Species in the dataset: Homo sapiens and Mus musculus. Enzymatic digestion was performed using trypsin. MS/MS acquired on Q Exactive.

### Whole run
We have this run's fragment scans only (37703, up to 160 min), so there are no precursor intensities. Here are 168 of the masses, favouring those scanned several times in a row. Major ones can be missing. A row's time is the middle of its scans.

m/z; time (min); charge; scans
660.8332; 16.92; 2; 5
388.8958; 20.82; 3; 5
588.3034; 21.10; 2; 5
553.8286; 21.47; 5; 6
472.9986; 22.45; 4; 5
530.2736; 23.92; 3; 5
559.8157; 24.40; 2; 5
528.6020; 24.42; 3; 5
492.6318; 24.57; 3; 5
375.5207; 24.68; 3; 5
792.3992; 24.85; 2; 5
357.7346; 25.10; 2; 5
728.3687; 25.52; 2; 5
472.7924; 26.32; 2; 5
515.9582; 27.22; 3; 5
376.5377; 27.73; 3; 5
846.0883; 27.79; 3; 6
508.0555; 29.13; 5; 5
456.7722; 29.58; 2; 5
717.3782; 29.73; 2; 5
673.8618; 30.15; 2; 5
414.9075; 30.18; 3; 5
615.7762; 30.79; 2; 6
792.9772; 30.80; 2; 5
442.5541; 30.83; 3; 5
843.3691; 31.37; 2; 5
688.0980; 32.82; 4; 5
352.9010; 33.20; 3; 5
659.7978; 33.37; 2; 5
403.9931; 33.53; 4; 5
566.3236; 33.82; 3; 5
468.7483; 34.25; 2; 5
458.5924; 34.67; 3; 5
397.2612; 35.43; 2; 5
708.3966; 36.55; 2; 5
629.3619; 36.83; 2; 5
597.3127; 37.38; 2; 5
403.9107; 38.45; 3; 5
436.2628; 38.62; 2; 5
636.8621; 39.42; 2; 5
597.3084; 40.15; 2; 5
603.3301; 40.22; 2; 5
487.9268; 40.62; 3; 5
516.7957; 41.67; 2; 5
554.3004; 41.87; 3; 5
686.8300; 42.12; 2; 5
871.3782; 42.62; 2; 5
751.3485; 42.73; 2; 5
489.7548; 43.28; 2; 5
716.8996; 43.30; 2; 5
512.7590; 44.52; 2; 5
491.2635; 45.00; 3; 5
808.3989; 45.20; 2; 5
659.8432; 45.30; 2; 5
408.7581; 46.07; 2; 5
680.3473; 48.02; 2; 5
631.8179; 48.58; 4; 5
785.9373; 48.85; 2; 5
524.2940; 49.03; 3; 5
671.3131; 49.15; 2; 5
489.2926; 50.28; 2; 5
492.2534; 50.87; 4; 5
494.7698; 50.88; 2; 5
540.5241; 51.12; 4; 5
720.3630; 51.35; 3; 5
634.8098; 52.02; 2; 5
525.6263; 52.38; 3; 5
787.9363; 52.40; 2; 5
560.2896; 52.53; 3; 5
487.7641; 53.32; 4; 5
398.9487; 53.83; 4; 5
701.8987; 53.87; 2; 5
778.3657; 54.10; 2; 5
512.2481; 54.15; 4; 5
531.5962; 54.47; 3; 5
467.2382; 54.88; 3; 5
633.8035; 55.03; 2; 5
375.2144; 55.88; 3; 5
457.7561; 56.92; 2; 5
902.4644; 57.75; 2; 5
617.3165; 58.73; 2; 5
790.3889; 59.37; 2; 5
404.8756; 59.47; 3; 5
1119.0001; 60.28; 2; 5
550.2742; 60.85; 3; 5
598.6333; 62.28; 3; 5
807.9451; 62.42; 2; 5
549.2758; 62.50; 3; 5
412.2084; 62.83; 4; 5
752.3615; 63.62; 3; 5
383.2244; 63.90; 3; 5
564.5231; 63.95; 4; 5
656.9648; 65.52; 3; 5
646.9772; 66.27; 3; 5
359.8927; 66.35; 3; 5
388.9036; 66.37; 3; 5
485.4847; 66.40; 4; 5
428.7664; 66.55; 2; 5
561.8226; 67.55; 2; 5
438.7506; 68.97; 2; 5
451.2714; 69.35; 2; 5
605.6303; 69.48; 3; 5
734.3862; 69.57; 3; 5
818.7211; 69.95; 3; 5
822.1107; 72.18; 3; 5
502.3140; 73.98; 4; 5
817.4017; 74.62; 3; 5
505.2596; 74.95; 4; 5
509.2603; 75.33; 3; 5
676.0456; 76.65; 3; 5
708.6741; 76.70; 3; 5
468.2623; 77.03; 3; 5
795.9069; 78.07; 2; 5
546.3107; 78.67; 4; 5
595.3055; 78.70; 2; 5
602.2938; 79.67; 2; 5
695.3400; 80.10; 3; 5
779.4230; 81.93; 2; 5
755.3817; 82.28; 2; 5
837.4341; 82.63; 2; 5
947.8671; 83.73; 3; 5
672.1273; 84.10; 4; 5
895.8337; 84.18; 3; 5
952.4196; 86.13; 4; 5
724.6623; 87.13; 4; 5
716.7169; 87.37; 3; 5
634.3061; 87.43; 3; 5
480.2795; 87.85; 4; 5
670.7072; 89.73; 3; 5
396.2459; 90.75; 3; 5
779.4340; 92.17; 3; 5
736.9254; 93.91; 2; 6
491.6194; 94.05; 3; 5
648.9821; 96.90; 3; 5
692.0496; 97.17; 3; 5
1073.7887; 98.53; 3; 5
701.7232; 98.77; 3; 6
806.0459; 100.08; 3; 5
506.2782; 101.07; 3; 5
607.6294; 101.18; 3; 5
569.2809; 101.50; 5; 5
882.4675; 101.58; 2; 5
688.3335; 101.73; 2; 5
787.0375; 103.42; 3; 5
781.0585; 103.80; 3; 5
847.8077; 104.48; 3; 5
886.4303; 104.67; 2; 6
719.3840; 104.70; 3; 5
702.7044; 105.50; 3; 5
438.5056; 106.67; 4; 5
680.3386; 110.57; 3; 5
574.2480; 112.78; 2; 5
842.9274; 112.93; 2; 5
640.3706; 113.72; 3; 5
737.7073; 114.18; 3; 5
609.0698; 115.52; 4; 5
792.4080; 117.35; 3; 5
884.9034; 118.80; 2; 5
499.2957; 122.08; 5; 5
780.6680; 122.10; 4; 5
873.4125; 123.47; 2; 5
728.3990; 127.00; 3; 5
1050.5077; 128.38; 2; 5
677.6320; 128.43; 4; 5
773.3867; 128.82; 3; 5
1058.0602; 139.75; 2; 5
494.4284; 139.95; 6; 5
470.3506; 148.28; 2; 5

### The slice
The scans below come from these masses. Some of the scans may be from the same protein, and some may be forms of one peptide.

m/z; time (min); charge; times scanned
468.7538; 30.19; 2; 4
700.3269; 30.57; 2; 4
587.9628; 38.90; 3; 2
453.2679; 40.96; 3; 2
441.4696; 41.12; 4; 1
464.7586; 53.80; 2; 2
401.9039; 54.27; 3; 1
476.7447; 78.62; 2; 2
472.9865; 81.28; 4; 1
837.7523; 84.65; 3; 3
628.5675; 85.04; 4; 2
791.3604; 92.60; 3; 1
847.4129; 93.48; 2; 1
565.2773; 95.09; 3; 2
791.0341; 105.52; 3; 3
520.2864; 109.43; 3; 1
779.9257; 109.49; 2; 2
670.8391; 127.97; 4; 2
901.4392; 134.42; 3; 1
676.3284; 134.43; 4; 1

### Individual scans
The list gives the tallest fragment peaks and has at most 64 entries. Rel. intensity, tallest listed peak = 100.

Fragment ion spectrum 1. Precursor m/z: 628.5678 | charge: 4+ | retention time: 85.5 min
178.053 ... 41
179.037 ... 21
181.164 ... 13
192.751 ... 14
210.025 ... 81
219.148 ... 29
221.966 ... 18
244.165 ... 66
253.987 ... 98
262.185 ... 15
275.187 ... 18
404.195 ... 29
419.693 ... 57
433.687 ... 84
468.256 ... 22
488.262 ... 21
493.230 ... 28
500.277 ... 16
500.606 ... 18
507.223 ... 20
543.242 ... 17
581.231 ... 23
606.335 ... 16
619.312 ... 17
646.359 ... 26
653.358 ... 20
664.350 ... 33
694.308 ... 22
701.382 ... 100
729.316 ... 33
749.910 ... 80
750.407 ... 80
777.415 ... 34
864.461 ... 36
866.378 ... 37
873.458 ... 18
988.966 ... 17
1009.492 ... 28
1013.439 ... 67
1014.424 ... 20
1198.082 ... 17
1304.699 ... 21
Marked peaks: 701.382 (y12(2+)), 433.687 (b8(2+)), 750.407 (y13(2+) M+1), 749.910 (y13(2+)), 1013.439 (b9), 244.165 (y2), 866.378 (b8), 864.461 (y7), 664.350 (y5), 729.316 (b7), 404.195 (y3), 1304.699 (y11), 507.223 (b9(2+)), 543.242 (b5), 500.277 (y13(3+))
Assignment: GNQDKDAHFPPPSKQSLLFC[Carbamidomethyl]PK
Match probability: 0.90

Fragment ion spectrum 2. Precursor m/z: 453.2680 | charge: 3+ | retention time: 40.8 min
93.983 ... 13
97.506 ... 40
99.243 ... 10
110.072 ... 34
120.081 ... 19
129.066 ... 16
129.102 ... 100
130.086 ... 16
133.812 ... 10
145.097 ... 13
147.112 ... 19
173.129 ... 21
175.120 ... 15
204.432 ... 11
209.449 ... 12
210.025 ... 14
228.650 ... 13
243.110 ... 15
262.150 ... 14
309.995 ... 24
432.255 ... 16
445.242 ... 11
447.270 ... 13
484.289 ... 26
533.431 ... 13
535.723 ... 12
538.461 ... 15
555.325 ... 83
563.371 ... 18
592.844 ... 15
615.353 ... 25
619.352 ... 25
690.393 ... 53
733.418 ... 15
Marked peaks: none
Assignment: unidentified

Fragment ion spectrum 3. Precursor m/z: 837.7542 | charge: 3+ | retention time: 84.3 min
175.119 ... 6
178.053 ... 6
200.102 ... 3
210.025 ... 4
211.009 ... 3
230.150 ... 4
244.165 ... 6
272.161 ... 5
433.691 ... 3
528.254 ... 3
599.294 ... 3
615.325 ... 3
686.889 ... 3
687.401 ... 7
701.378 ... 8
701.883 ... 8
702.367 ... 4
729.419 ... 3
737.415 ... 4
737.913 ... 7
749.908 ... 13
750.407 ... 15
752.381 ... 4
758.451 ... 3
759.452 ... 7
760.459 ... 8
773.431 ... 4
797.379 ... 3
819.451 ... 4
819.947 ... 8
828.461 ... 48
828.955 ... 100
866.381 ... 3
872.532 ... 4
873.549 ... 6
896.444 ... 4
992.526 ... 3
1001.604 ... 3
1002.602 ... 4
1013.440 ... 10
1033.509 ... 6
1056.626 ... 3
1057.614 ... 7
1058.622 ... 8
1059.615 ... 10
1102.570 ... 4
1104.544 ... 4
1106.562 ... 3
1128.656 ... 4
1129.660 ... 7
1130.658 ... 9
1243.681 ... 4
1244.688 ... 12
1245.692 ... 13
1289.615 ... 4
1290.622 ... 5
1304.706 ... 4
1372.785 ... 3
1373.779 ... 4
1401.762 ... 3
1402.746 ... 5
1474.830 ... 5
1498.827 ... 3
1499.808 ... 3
The same neutral mass as scan 1, at another charge. Recurring here: scan 1's b8, b8(2+), b9, y2, y11, y12(2+) and y13(2+).
Marked peaks: 750.407 (y13(2+) M+1), 749.908 (y13(2+)), 1013.440 (b9), 701.883 (y12(2+) M+1), 701.378 (y12(2+)), 244.165 (y2), 1304.706 (y11), 1106.562 (y19(2+)), 1498.827 (y13), 433.691 (b8(2+)), 1401.762 (y12), 866.381 (b8), 992.526 (y8)
Assignment: GNQDKDAHFPPPSKQSLLFC[Carbamidomethyl]PK
Match probability: 0.90

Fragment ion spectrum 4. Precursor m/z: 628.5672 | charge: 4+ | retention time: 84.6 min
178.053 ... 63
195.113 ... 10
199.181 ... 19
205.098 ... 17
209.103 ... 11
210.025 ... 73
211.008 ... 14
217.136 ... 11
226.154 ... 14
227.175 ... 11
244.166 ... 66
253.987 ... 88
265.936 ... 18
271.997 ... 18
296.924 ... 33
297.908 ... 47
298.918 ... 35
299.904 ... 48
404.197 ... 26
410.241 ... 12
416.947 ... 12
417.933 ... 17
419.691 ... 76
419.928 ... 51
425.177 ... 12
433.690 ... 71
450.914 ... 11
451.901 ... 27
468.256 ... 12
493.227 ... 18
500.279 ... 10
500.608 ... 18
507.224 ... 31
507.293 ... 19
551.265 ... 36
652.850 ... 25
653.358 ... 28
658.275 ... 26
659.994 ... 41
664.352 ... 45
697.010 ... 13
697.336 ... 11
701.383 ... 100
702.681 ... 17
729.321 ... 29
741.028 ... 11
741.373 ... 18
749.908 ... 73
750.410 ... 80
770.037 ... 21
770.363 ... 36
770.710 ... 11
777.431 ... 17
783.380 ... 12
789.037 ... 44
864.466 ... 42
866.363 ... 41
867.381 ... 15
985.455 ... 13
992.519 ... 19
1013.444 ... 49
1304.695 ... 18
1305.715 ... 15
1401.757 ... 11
Same neutral mass as scan 3, in a different charge state and at about the same time. Recurring here: scan 3's b8(2+), b9, y2, y8, y11, y12, y12(2+) and y13(2+).
Marked peaks: 701.383 (y12(2+)), 750.410 (y13(2+) M+1), 749.908 (y13(2+)), 433.690 (b8(2+)), 244.166 (y2), 1013.444 (b9), 664.352 (y5), 864.466 (y7), 866.363 (b8), 551.265 (y4), 507.224 (b9(2+)), 729.321 (b7), 404.197 (y3), 658.275 (b6), 652.850 (y11(2+)), 992.519 (y8), 507.293 (int. PPPSK), 199.181 (int. LL-CO), 1304.695 (y11), 777.431 (y6), 226.154 (y2-H2O), 985.455 (a9), 410.241 (int. PPSK), 425.177 (b8-NH3(2+)), 209.103 (int. AH), 227.175 (int. LL), 1401.757 (y12), 195.113 (int. PP), 500.279 (y13(3+))
Assignment: GNQDKDAHFPPPSKQSLLFC[Carbamidomethyl]PK
Match probability: 0.99

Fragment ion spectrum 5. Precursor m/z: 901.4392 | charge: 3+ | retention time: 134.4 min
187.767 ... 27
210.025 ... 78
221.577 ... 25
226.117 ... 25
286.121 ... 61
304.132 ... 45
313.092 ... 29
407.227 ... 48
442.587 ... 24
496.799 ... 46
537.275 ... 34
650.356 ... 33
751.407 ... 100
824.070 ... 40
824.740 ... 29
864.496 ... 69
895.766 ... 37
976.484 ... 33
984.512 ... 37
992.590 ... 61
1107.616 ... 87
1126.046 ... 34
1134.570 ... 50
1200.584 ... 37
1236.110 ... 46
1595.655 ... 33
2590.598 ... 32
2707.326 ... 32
Marked peaks: 751.407 (y6), 1107.616 (y9), 864.496 (y7), 286.121 (b3-H2O), 992.590 (y8), 1134.570 (y20(2+)), 496.799 (y8(2+)), 304.132 (b3), 824.070 (y22(3+)), 895.766 (precursor-NH3(3+)), 984.512 (y17(2+)), 1126.046 (y20-NH3(2+)), 537.275 (y4), 650.356 (y5), 1595.655 (b15)
Assignment: MTAMDNASKNASEMIDKLTLTFNR
Match probability: 0.90

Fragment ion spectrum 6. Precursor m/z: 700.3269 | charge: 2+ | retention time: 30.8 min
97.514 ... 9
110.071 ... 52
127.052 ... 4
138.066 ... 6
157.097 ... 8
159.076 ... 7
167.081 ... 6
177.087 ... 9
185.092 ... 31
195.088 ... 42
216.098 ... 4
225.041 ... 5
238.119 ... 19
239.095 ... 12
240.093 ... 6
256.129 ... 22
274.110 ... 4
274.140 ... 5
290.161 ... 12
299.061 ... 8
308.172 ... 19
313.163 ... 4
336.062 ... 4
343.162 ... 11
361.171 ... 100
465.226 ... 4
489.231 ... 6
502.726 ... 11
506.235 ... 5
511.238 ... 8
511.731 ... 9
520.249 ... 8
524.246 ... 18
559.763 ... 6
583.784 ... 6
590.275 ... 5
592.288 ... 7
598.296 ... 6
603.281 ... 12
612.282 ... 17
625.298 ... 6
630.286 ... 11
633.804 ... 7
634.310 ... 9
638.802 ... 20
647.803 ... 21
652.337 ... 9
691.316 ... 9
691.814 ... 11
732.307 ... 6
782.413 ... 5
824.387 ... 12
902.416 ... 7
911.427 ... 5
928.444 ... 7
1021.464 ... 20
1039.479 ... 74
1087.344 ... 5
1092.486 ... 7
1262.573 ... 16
Marked peaks: 361.171 (y4), 1039.479 (b10), 110.071 (Imm-H), 195.088 (b2), 185.092 (int. PS), 256.129 (int. PSA), 647.803 (b13(2+)), 638.802 (b13-H2O(2+)), 1021.464 (b10-H2O), 238.119 (int. PSA-H2O), 308.172 (b3), 524.246 (b5), 612.282 (b12(2+)), 1262.573 (y13), 824.387 (b8), 290.161 (b3-H2O), 603.281 (y12(2+)), 691.814 (precursor-NH3(2+)), 343.162 (y4-H2O), 511.731 (b10-NH3(2+)), 652.337 (b6), 691.316 (precursor-H2O(2+)), 177.087 (y2), 157.097 (int. PS-CO), 511.238 (b10-H2O(2+)), 520.249 (b10(2+)), 1092.486 (y11), 159.076 (y2-H2O), 489.231 (y5), 167.081 (int. PS-H2O), 559.763 (b11-H2O(2+)), 506.235 (b5-H2O), 911.427 (b9), 216.098 (int. SQ)
Assignment: HGLSEKGDSQPSAS
Match probability: 0.99

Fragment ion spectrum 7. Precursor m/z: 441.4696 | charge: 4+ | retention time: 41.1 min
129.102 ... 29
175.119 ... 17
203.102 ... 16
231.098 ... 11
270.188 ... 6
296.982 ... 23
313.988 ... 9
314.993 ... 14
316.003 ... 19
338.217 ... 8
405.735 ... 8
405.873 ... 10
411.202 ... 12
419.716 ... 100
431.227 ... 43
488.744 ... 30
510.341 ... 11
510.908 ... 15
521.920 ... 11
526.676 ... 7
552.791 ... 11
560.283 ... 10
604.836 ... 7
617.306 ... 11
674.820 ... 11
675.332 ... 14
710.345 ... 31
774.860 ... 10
Marked peaks: 431.227 (y7(2+)), 710.345 (y12(2+)), 488.744 (y8(2+)), 175.119 (y1), 617.306 (y10(2+)), 674.820 (y11(2+)), 552.791 (y9(2+)), 774.860 (y13(2+))
Assignment: ITEADEKN[Deamidated]DRTSLNR
Match probability: 0.90
Lower-ranked matches: ITEADEKNDRTSLN[Deamidated]R (0.05)
The fragments leave the site open.

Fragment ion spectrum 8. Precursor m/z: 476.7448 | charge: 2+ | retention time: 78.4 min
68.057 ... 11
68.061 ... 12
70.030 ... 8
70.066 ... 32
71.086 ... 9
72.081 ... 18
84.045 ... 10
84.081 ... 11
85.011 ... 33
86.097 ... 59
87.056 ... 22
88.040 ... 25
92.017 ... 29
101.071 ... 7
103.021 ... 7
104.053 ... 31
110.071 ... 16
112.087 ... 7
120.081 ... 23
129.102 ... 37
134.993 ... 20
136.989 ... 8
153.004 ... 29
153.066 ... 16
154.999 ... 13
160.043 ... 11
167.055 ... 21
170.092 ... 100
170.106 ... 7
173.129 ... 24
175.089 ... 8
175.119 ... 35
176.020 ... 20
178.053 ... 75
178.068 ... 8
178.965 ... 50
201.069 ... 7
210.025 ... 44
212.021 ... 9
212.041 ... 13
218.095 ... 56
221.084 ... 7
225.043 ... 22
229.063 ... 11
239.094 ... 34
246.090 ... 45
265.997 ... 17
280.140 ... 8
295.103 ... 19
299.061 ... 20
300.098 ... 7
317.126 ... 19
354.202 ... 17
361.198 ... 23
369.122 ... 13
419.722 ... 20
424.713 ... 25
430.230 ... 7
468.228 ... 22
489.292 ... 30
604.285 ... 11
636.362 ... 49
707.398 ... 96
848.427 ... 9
Marked peaks: 707.398 (y5), 218.095 (a2), 636.362 (y4), 246.090 (b2), 175.119 (y1), 104.053 (Imm-M), 489.292 (y3), 120.081 (Imm-F), 361.198 (y2), 468.228 (precursor-NH3(2+)), 87.056 (a1), 419.722 (y6(2+)), 317.126 (b3), 354.202 (y5(2+)), 84.081 (Imm-K-NH3), 229.063 (b2-NH3), 112.087 (Imm-R-NH3), 300.098 (b3-NH3)
Assignment: NMAFKWR
Match probability: 0.99

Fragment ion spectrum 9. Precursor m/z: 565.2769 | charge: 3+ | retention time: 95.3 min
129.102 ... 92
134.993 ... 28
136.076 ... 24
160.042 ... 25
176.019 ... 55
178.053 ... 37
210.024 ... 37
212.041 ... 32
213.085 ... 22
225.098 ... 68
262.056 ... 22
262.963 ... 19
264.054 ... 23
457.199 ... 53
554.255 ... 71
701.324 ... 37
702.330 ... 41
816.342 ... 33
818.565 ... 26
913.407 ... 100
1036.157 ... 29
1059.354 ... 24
Marked peaks: 913.407 (y7), 554.255 (b5), 225.098 (b2), 457.199 (y7(2+)), 701.324 (y5), 816.342 (y6), 136.076 (Imm-Y), 213.085 (int. PD)
Assignment: SHTDIKVPDFSEYR
Match probability: 0.90

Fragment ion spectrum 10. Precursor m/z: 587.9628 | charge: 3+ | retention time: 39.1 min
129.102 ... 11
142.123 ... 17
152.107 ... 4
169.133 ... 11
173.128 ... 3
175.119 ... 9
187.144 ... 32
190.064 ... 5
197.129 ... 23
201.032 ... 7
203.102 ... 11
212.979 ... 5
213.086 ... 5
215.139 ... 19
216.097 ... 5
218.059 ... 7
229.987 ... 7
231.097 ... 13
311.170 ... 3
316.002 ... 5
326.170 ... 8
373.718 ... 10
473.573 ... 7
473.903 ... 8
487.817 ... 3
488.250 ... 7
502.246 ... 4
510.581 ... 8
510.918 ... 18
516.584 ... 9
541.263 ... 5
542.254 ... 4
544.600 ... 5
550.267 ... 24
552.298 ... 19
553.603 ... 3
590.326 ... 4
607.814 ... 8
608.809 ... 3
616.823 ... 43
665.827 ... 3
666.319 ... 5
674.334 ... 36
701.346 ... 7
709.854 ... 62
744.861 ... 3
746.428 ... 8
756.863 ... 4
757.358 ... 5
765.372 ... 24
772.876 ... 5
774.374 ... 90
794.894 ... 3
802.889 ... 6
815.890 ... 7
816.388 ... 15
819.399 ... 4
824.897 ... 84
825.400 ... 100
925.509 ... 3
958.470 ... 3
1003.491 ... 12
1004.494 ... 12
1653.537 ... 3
Relative to scan 7, the neutral mass is about 0.98 Da lighter. Recurring here: scan 7's y1. Shifted by that mass, divided by the ion's charge: scan 7's y8(2+) to 488.250, y9(2+) to 552.298, y10(2+) to 616.823, y11(2+) to 674.334, y12(2+) to 709.854.
Marked peaks: 825.400 (y14(2+) M+1), 774.374 (y13(2+)), 824.897 (y14(2+)), 709.854 (y12(2+)), 616.823 (y10(2+)), 674.334 (y11(2+)), 187.144 (a2), 550.267 (y14(3+)), 765.372 (y13-H2O(2+)), 197.129 (b2-H2O), 552.298 (y9(2+)), 215.139 (b2), 816.388 (y14-NH3(2+)), 231.097 (int. TE), 203.102 (int. TE-CO), 373.718 (y6(2+)), 175.119 (y1), 516.584 (y13(3+)), 473.903 (y12(3+) M+1), 607.814 (y10-H2O(2+)), 326.170 (b3-H2O), 746.428 (y6), 701.346 (y12-NH3(2+)), 815.890 (y14-H2O(2+)), 473.573 (y12(3+)), 488.250 (y8(2+)), 213.086 (int. TE-H2O), 590.326 (y5), 665.827 (y11-NH3(2+)), 958.470 (y8-NH3)
Assignment: ITEADEKNDRTSLNR
Match probability: 0.99

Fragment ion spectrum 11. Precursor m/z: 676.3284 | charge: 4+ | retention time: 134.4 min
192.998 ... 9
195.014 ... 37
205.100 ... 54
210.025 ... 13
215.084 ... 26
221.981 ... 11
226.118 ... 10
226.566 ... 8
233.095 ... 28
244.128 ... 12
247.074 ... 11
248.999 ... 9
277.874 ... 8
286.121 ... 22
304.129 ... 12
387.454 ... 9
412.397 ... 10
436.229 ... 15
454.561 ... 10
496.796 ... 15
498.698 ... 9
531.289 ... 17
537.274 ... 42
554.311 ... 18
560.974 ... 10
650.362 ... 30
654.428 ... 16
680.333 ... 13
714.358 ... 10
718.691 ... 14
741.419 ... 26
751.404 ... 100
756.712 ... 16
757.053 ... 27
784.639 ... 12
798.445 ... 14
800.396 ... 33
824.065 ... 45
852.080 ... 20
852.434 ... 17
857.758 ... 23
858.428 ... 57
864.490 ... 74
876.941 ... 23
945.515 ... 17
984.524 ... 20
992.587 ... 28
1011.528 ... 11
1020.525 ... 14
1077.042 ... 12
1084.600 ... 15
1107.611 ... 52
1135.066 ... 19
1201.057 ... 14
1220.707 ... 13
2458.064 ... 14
The same neutral mass as scan 5, in a different charge state and at about the same time. Recurring here: scan 5's y5, y6, y7, y8, y8(2+), y9, y17(2+) and y22(3+).
Marked peaks: 751.404 (y6), 864.490 (y7), 205.100 (a2), 1107.611 (y9), 824.065 (y22(3+)), 537.274 (y4), 800.396 (y21(3+)), 650.362 (y5), 992.587 (y8), 233.095 (b2), 757.053 (y20(3+) M+1), 215.084 (b2-H2O), 857.758 (y23(3+)), 876.941 (y15(2+)), 286.121 (b3-H2O), 984.524 (y17(2+)), 554.311 (y9(2+)), 756.712 (y20(3+)), 496.796 (y8(2+)), 436.229 (y3), 1220.707 (y10), 244.128 (int. DK), 1077.042 (y19(2+)), 304.129 (b3), 247.074 (int. MD), 1011.528 (y18-NH3(2+))
Assignment: MTAMDNASKNASEMIDKLTLTFNR
Match probability: 0.99

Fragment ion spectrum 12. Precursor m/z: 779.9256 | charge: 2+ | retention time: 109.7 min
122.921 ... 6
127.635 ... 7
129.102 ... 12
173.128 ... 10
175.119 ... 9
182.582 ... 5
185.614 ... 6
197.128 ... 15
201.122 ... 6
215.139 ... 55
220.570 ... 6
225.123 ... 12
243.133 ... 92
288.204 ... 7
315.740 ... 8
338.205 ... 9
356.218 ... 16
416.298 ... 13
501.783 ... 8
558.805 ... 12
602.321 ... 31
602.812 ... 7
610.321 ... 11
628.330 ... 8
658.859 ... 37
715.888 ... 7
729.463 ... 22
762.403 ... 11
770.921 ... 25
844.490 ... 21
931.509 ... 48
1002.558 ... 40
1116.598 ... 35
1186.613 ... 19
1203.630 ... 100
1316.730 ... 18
Marked peaks: 1203.630 (y11), 243.133 (b2), 215.139 (a2), 1002.558 (y9), 658.859 (y12(2+)), 1116.598 (y10), 602.321 (y11(2+)), 770.921 (precursor-H2O(2+)), 729.463 (y6), 844.490 (y7), 1186.613 (y11-NH3), 1316.730 (y12), 356.218 (b3), 416.298 (y3), 225.123 (b2-H2O), 558.805 (y10(2+)), 610.321 (b6-H2O), 173.128 (int. IS-CO), 175.119 (y1), 338.205 (b3-H2O), 501.783 (y9(2+)), 628.330 (b6), 288.204 (y2), 201.122 (int. IS)
Assignment: ELISNASDALEKLR
Match probability: 0.99

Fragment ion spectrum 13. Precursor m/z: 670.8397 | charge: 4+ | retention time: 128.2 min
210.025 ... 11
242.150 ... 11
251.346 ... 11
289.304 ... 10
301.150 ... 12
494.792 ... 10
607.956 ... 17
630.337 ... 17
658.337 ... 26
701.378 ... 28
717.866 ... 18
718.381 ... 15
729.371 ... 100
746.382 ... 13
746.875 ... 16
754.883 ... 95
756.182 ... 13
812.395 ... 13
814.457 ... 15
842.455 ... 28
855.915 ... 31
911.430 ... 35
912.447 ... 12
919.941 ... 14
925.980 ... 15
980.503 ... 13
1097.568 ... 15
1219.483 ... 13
Marked peaks: 729.371 (b7), 754.883 (y11(2+)), 911.430 (y14-NH3(2+)), 855.915 (y13(2+)), 701.378 (a7), 842.455 (b8), 658.337 (b6), 630.337 (a6), 814.457 (a8), 1097.568 (y8), 919.941 (y14(2+)), 812.395 (y12(2+)), 242.150 (int. LQ)
Assignment: IREGMAALQSDPWQQELYRNFK
Match probability: 0.90

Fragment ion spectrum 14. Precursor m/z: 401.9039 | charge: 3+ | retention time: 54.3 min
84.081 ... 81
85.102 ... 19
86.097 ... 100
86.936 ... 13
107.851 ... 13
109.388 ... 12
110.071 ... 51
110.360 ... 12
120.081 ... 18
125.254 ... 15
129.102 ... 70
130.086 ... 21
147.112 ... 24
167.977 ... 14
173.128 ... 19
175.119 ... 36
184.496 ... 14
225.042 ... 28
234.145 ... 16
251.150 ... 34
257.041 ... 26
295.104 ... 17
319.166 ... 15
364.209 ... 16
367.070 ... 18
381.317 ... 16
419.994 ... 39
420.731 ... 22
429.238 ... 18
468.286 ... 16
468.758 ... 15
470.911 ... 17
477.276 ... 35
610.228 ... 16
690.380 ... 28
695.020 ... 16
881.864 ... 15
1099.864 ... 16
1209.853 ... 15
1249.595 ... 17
Marked peaks: 86.097 (Imm-L/I), 84.081 (Imm-K-NH3), 129.102 (y1-H2O), 110.071 (Imm-H), 477.276 (y8(2+)), 251.150 (b2), 147.112 (y1), 420.731 (y7(2+)), 130.086 (y1-NH3), 429.238 (b7(2+)), 234.145 (y2), 364.209 (y9(3+)), 468.758 (y8-NH3(2+))
Assignment: LHIHRAEISK
Match probability: 0.99

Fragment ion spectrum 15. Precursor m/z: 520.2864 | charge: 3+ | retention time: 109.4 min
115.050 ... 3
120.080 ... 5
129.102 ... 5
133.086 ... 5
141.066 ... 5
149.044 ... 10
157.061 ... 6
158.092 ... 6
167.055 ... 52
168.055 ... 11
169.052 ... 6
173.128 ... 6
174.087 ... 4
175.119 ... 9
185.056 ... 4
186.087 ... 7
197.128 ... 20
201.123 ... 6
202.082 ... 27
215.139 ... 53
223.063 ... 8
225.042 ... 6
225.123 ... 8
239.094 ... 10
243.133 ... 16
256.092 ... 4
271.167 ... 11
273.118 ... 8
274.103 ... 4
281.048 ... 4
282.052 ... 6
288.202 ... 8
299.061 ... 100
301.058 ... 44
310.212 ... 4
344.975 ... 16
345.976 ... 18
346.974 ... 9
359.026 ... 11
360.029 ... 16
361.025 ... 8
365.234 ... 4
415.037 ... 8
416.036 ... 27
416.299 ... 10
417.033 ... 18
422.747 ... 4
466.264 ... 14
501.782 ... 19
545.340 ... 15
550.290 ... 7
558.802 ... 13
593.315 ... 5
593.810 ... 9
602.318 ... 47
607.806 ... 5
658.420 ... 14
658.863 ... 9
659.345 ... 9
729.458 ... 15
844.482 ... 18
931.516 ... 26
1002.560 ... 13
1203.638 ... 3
Same neutral mass as scan 12, at another charge and at about the same time. The peaks in common include scan 12's y6, y7, y9, y9(2+), y10(2+), y11, y11(2+) and y12(2+).
Marked peaks: 215.139 (a2), 602.318 (y11(2+)), 931.516 (y8), 501.782 (y9(2+)), 844.482 (y7), 243.133 (b2), 545.340 (y4), 729.458 (y6), 658.420 (y5), 466.264 (y8(2+)), 558.802 (y10(2+)), 1002.560 (y9), 416.299 (y3), 658.863 (y12(2+)), 593.810 (y11-NH3(2+)), 175.119 (y1), 273.118 (int. SNA), 288.202 (y2), 225.123 (b2-H2O), 550.290 (y10-NH3(2+)), 158.092 (y1-NH3), 593.315 (y11-H2O(2+)), 422.747 (y7(2+)), 274.103 (int. ASD), 365.234 (y6(2+)), 256.092 (int. ASD-H2O), 1203.638 (y11)
Assignment: ELISNASDALEKLR
Match probability: 0.99

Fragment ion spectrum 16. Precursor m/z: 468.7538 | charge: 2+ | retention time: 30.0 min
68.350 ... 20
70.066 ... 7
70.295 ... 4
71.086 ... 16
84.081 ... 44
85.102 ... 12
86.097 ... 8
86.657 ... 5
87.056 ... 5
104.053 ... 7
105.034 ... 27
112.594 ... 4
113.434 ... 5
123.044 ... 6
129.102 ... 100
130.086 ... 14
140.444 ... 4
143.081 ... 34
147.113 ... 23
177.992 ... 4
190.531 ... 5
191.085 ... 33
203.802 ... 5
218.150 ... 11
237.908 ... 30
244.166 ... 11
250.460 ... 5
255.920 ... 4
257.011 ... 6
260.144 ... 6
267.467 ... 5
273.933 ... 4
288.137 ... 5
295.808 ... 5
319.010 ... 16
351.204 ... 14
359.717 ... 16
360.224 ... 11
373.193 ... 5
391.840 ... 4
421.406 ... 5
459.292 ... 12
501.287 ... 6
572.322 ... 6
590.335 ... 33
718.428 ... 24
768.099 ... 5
Marked peaks: 129.102 (y1-H2O), 84.081 (Imm-K-NH3), 191.085 (a2), 590.335 (y6), 718.428 (y7), 147.113 (y1), 359.717 (y7(2+)), 351.204 (y7-NH3(2+)), 130.086 (y1-NH3), 459.292 (y5), 360.224 (y4), 218.150 (y2), 104.053 (Imm-M), 373.193 (int. MVAA)
Assignment: SMKMVAAAK
Match probability: 0.99

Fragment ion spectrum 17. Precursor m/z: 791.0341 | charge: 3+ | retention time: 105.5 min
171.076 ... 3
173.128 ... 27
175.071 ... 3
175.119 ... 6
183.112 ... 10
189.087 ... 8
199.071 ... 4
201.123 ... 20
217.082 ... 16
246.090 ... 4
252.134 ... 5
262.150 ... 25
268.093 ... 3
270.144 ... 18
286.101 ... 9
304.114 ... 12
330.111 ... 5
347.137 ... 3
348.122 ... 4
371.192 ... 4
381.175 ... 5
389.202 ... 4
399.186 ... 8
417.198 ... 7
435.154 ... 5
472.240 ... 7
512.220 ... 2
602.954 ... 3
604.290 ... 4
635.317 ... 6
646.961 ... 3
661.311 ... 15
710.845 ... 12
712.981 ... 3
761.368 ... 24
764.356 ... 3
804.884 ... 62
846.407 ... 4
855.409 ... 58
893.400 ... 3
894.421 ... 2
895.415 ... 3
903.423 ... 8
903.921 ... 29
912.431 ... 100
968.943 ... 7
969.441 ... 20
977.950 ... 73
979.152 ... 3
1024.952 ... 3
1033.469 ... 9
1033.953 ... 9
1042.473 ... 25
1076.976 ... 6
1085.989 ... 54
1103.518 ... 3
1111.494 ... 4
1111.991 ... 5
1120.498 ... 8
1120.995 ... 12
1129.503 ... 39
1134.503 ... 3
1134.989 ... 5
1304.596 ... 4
Marked peaks: 912.431 (y16(2+)), 977.950 (y17(2+)), 804.884 (y14(2+)), 855.409 (y15(2+)), 1085.989 (y19(2+)), 1129.503 (y20(2+)), 903.921 (y16-NH3(2+)), 173.128 (a2), 262.150 (y2), 1042.473 (y18(2+)), 761.368 (y13(2+)), 969.441 (y17-NH3(2+)), 201.123 (b2), 270.144 (b3-H2O), 217.082 (int. SE), 661.311 (y11(2+)), 1120.995 (y20-NH3(2+)), 710.845 (y12(2+)), 304.114 (int. SSE), 183.112 (b2-H2O), 1033.953 (y18-NH3(2+)), 286.101 (int. SSE-H2O), 903.423 (y16-H2O(2+)), 399.186 (b4-H2O), 189.087 (int. TS), 1120.498 (y20-H2O(2+)), 417.198 (b4), 968.943 (y17-H2O(2+)), 1076.976 (y19-H2O(2+)), 175.119 (y1), 635.317 (y5), 330.111 (int. SEM-H2O), 435.154 (int. SSEM), 604.290 (y10(2+)), 199.071 (int. SE-H2O), 846.407 (y15-H2O(2+)), 246.090 (int. MN), 348.122 (int. SEM), 389.202 (a4), 893.400 (y7), 171.076 (int. TS-H2O), 1103.518 (y9-NH3), 175.071 (int. SS), 764.356 (y6), 347.137 (int. MNT)
Assignment: LSSEMNTSTVNSAREELMESR
Match probability: 0.99

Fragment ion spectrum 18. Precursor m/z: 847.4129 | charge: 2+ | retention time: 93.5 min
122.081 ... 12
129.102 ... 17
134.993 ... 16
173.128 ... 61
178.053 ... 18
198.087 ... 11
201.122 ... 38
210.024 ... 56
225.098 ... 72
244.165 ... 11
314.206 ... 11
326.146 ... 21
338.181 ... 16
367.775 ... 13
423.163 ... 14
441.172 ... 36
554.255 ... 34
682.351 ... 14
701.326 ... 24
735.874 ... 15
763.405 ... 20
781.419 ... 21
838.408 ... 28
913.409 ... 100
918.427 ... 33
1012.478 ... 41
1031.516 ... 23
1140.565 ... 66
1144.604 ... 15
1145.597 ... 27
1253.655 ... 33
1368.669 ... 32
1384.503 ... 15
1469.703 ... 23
Same neutral mass as scan 9, in a different charge state, but 2 min earlier. Shared peaks include that scan's b2, b5, y5 and y7.
Marked peaks: 913.409 (y7), 225.098 (b2), 1140.565 (b10), 1012.478 (y8), 441.172 (b4), 554.255 (b5), 1253.655 (y10), 1368.669 (y11), 838.408 (precursor-H2O(2+)), 701.326 (y5), 781.419 (b7), 326.146 (b3), 763.405 (b7-H2O), 338.181 (y2), 682.351 (b6), 423.163 (b4-H2O)
Assignment: SHTDIKVPDFSEYR
Match probability: 0.99

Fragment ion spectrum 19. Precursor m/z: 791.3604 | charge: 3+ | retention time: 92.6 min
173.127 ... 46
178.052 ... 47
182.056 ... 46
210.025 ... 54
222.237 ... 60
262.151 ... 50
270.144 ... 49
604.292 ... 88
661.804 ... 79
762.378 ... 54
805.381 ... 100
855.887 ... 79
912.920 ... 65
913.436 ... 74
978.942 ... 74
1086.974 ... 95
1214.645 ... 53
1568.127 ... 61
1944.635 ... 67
Marked peaks: 805.381 (y14(2+)), 604.292 (y10(2+)), 661.804 (y11(2+)), 855.887 (y15(2+)), 912.920 (y16(2+)), 262.151 (y2), 270.144 (b3-H2O), 173.127 (a2)
Assignment: LSSEMNTSTVN[Deamidated]SAREELMESR
Match probability: 0.40

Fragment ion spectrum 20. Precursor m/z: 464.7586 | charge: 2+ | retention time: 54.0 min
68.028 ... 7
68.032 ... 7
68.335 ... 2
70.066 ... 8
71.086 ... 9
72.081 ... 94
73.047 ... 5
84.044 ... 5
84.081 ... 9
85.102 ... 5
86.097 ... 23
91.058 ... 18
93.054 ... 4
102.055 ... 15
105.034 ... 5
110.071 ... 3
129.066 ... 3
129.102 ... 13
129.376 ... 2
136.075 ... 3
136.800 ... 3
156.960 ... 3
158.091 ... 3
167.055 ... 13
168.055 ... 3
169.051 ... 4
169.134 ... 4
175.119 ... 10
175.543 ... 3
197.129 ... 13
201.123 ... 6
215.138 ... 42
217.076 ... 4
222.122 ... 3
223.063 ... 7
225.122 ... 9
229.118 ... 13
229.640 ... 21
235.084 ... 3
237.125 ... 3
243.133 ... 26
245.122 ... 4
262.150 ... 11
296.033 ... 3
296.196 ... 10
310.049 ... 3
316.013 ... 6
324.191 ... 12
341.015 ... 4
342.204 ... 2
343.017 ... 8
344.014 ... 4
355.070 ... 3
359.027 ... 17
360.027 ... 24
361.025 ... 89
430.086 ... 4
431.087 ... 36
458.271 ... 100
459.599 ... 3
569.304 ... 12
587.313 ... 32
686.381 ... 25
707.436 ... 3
Marked peaks: 458.271 (y4), 72.081 (Imm-V), 215.138 (a2), 587.313 (y5), 243.133 (b2), 686.381 (y6), 86.097 (Imm-L/I), 229.640 (y4(2+)), 102.055 (a1), 197.129 (int. PV), 229.118 (int. VE), 324.191 (b3-H2O), 569.304 (y5-H2O), 262.150 (y2), 175.119 (y1), 225.122 (b2-H2O), 70.066 (Imm-P), 201.123 (int. VE-CO), 84.044 (Imm-E-H2O), 245.122 (y2-NH3), 169.134 (int. PV-CO), 158.091 (y1-NH3), 342.204 (b3)
Assignment: ELVEPVSR
Match probability: 0.99

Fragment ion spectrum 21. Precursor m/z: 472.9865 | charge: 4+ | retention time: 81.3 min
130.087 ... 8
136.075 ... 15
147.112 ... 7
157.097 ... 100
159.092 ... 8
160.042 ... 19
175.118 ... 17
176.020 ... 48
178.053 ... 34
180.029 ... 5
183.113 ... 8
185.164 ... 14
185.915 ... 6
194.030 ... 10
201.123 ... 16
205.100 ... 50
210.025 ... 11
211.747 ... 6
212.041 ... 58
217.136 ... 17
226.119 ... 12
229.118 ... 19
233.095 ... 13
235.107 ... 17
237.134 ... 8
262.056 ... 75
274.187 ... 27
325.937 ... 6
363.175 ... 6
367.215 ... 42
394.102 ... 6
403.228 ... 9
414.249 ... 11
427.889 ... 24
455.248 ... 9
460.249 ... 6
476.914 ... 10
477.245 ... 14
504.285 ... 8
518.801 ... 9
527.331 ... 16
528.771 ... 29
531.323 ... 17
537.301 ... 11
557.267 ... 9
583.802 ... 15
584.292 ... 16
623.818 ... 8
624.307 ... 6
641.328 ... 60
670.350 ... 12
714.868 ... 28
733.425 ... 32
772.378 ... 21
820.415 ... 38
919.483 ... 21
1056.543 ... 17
Marked peaks: 641.328 (y11(2+)), 205.100 (a2), 820.415 (y7), 528.771 (y9(2+)), 714.868 (y12(2+)), 274.187 (y2), 427.889 (y11(3+)), 772.378 (y13(2+)), 919.483 (y8), 531.323 (y4), 175.118 (y1), 1056.543 (y9), 584.292 (y10-NH3(2+)), 583.802 (y10-H2O(2+)), 477.245 (y12(3+) M+1), 233.095 (b2), 476.914 (y12(3+)), 403.228 (y3), 460.249 (y8(2+)), 363.175 (int. PQH)
Assignment: TMLDFPQHVSSDKEVR
Match probability: 0.99

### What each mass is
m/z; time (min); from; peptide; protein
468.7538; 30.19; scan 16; SMKMVAAAK; ATP5F1C
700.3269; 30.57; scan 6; HGLSEKGDSQPSAS; OCIAD2
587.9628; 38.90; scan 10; ITEADEKNDRTSLNR; MRPL46
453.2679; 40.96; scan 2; not assigned; -
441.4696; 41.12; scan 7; ITEADEKN[Deamidated]DRTSLNR (site uncertain); MRPL46
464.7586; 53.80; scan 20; ELVEPVSR; ACADVL
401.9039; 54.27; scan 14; LHIHRAEISK; OCIAD2
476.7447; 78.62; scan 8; NMAFKWR; UQCRFS1 (or a close relative)
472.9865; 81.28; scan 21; TMLDFPQHVSSDKEVR; NLN
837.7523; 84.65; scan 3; GNQDKDAHFPPPSKQSLLFC[Carbamidomethyl]PK; OCIAD2
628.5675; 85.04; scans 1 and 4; GNQDKDAHFPPPSKQSLLFC[Carbamidomethyl]PK; OCIAD2
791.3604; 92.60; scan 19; LSSEMNTSTVN[Deamidated]SAREELMESR (only a guess); LMNB1, if the peptide is right
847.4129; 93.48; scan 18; SHTDIKVPDFSEYR; UQCRFS1 (or a close relative)
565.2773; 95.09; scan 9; SHTDIKVPDFSEYR; UQCRFS1 (or a close relative)
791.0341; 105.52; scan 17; LSSEMNTSTVNSAREELMESR; LMNB1
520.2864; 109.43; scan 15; ELISNASDALEKLR; TRAP1
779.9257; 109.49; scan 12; ELISNASDALEKLR; TRAP1
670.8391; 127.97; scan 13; IREGMAALQSDPWQQELYRNFK; ACADVL
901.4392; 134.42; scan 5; MTAMDNASKNASEMIDKLTLTFNR; ATP5F1C
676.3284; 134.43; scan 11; MTAMDNASKNASEMIDKLTLTFNR; ATP5F1C

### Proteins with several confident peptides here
- Scans 1, 3, 4, 6 and 14: 3 peptides of OCIA domain-containing protein 2 (OCIAD2, Q56VL3). These scans cover residues 8-29, 32-41 and 141-154 of its 154 residues.
- Scans 5, 11 and 16: 2 peptides of ATP synthase F(1) complex subunit gamma, mitochondrial (ATP5F1C, P36542). These scans cover residues 47-55 and 254-277 of its 298 residues.
- Scans 8, 9 and 18: 2 peptides of Cytochrome b-c1 complex subunit Rieske, mitochondrial (UQCRFS1, P47985). These scans cover residues 79-92 and 164-170 of its 274 residues. Each could also come from a close relative.
- Scans 13 and 20: 2 peptides of Very long-chain specific acyl-CoA dehydrogenase, mitochondrial (ACADVL, P49748). These scans cover residues 104-111 and 614-635 of its 655 residues.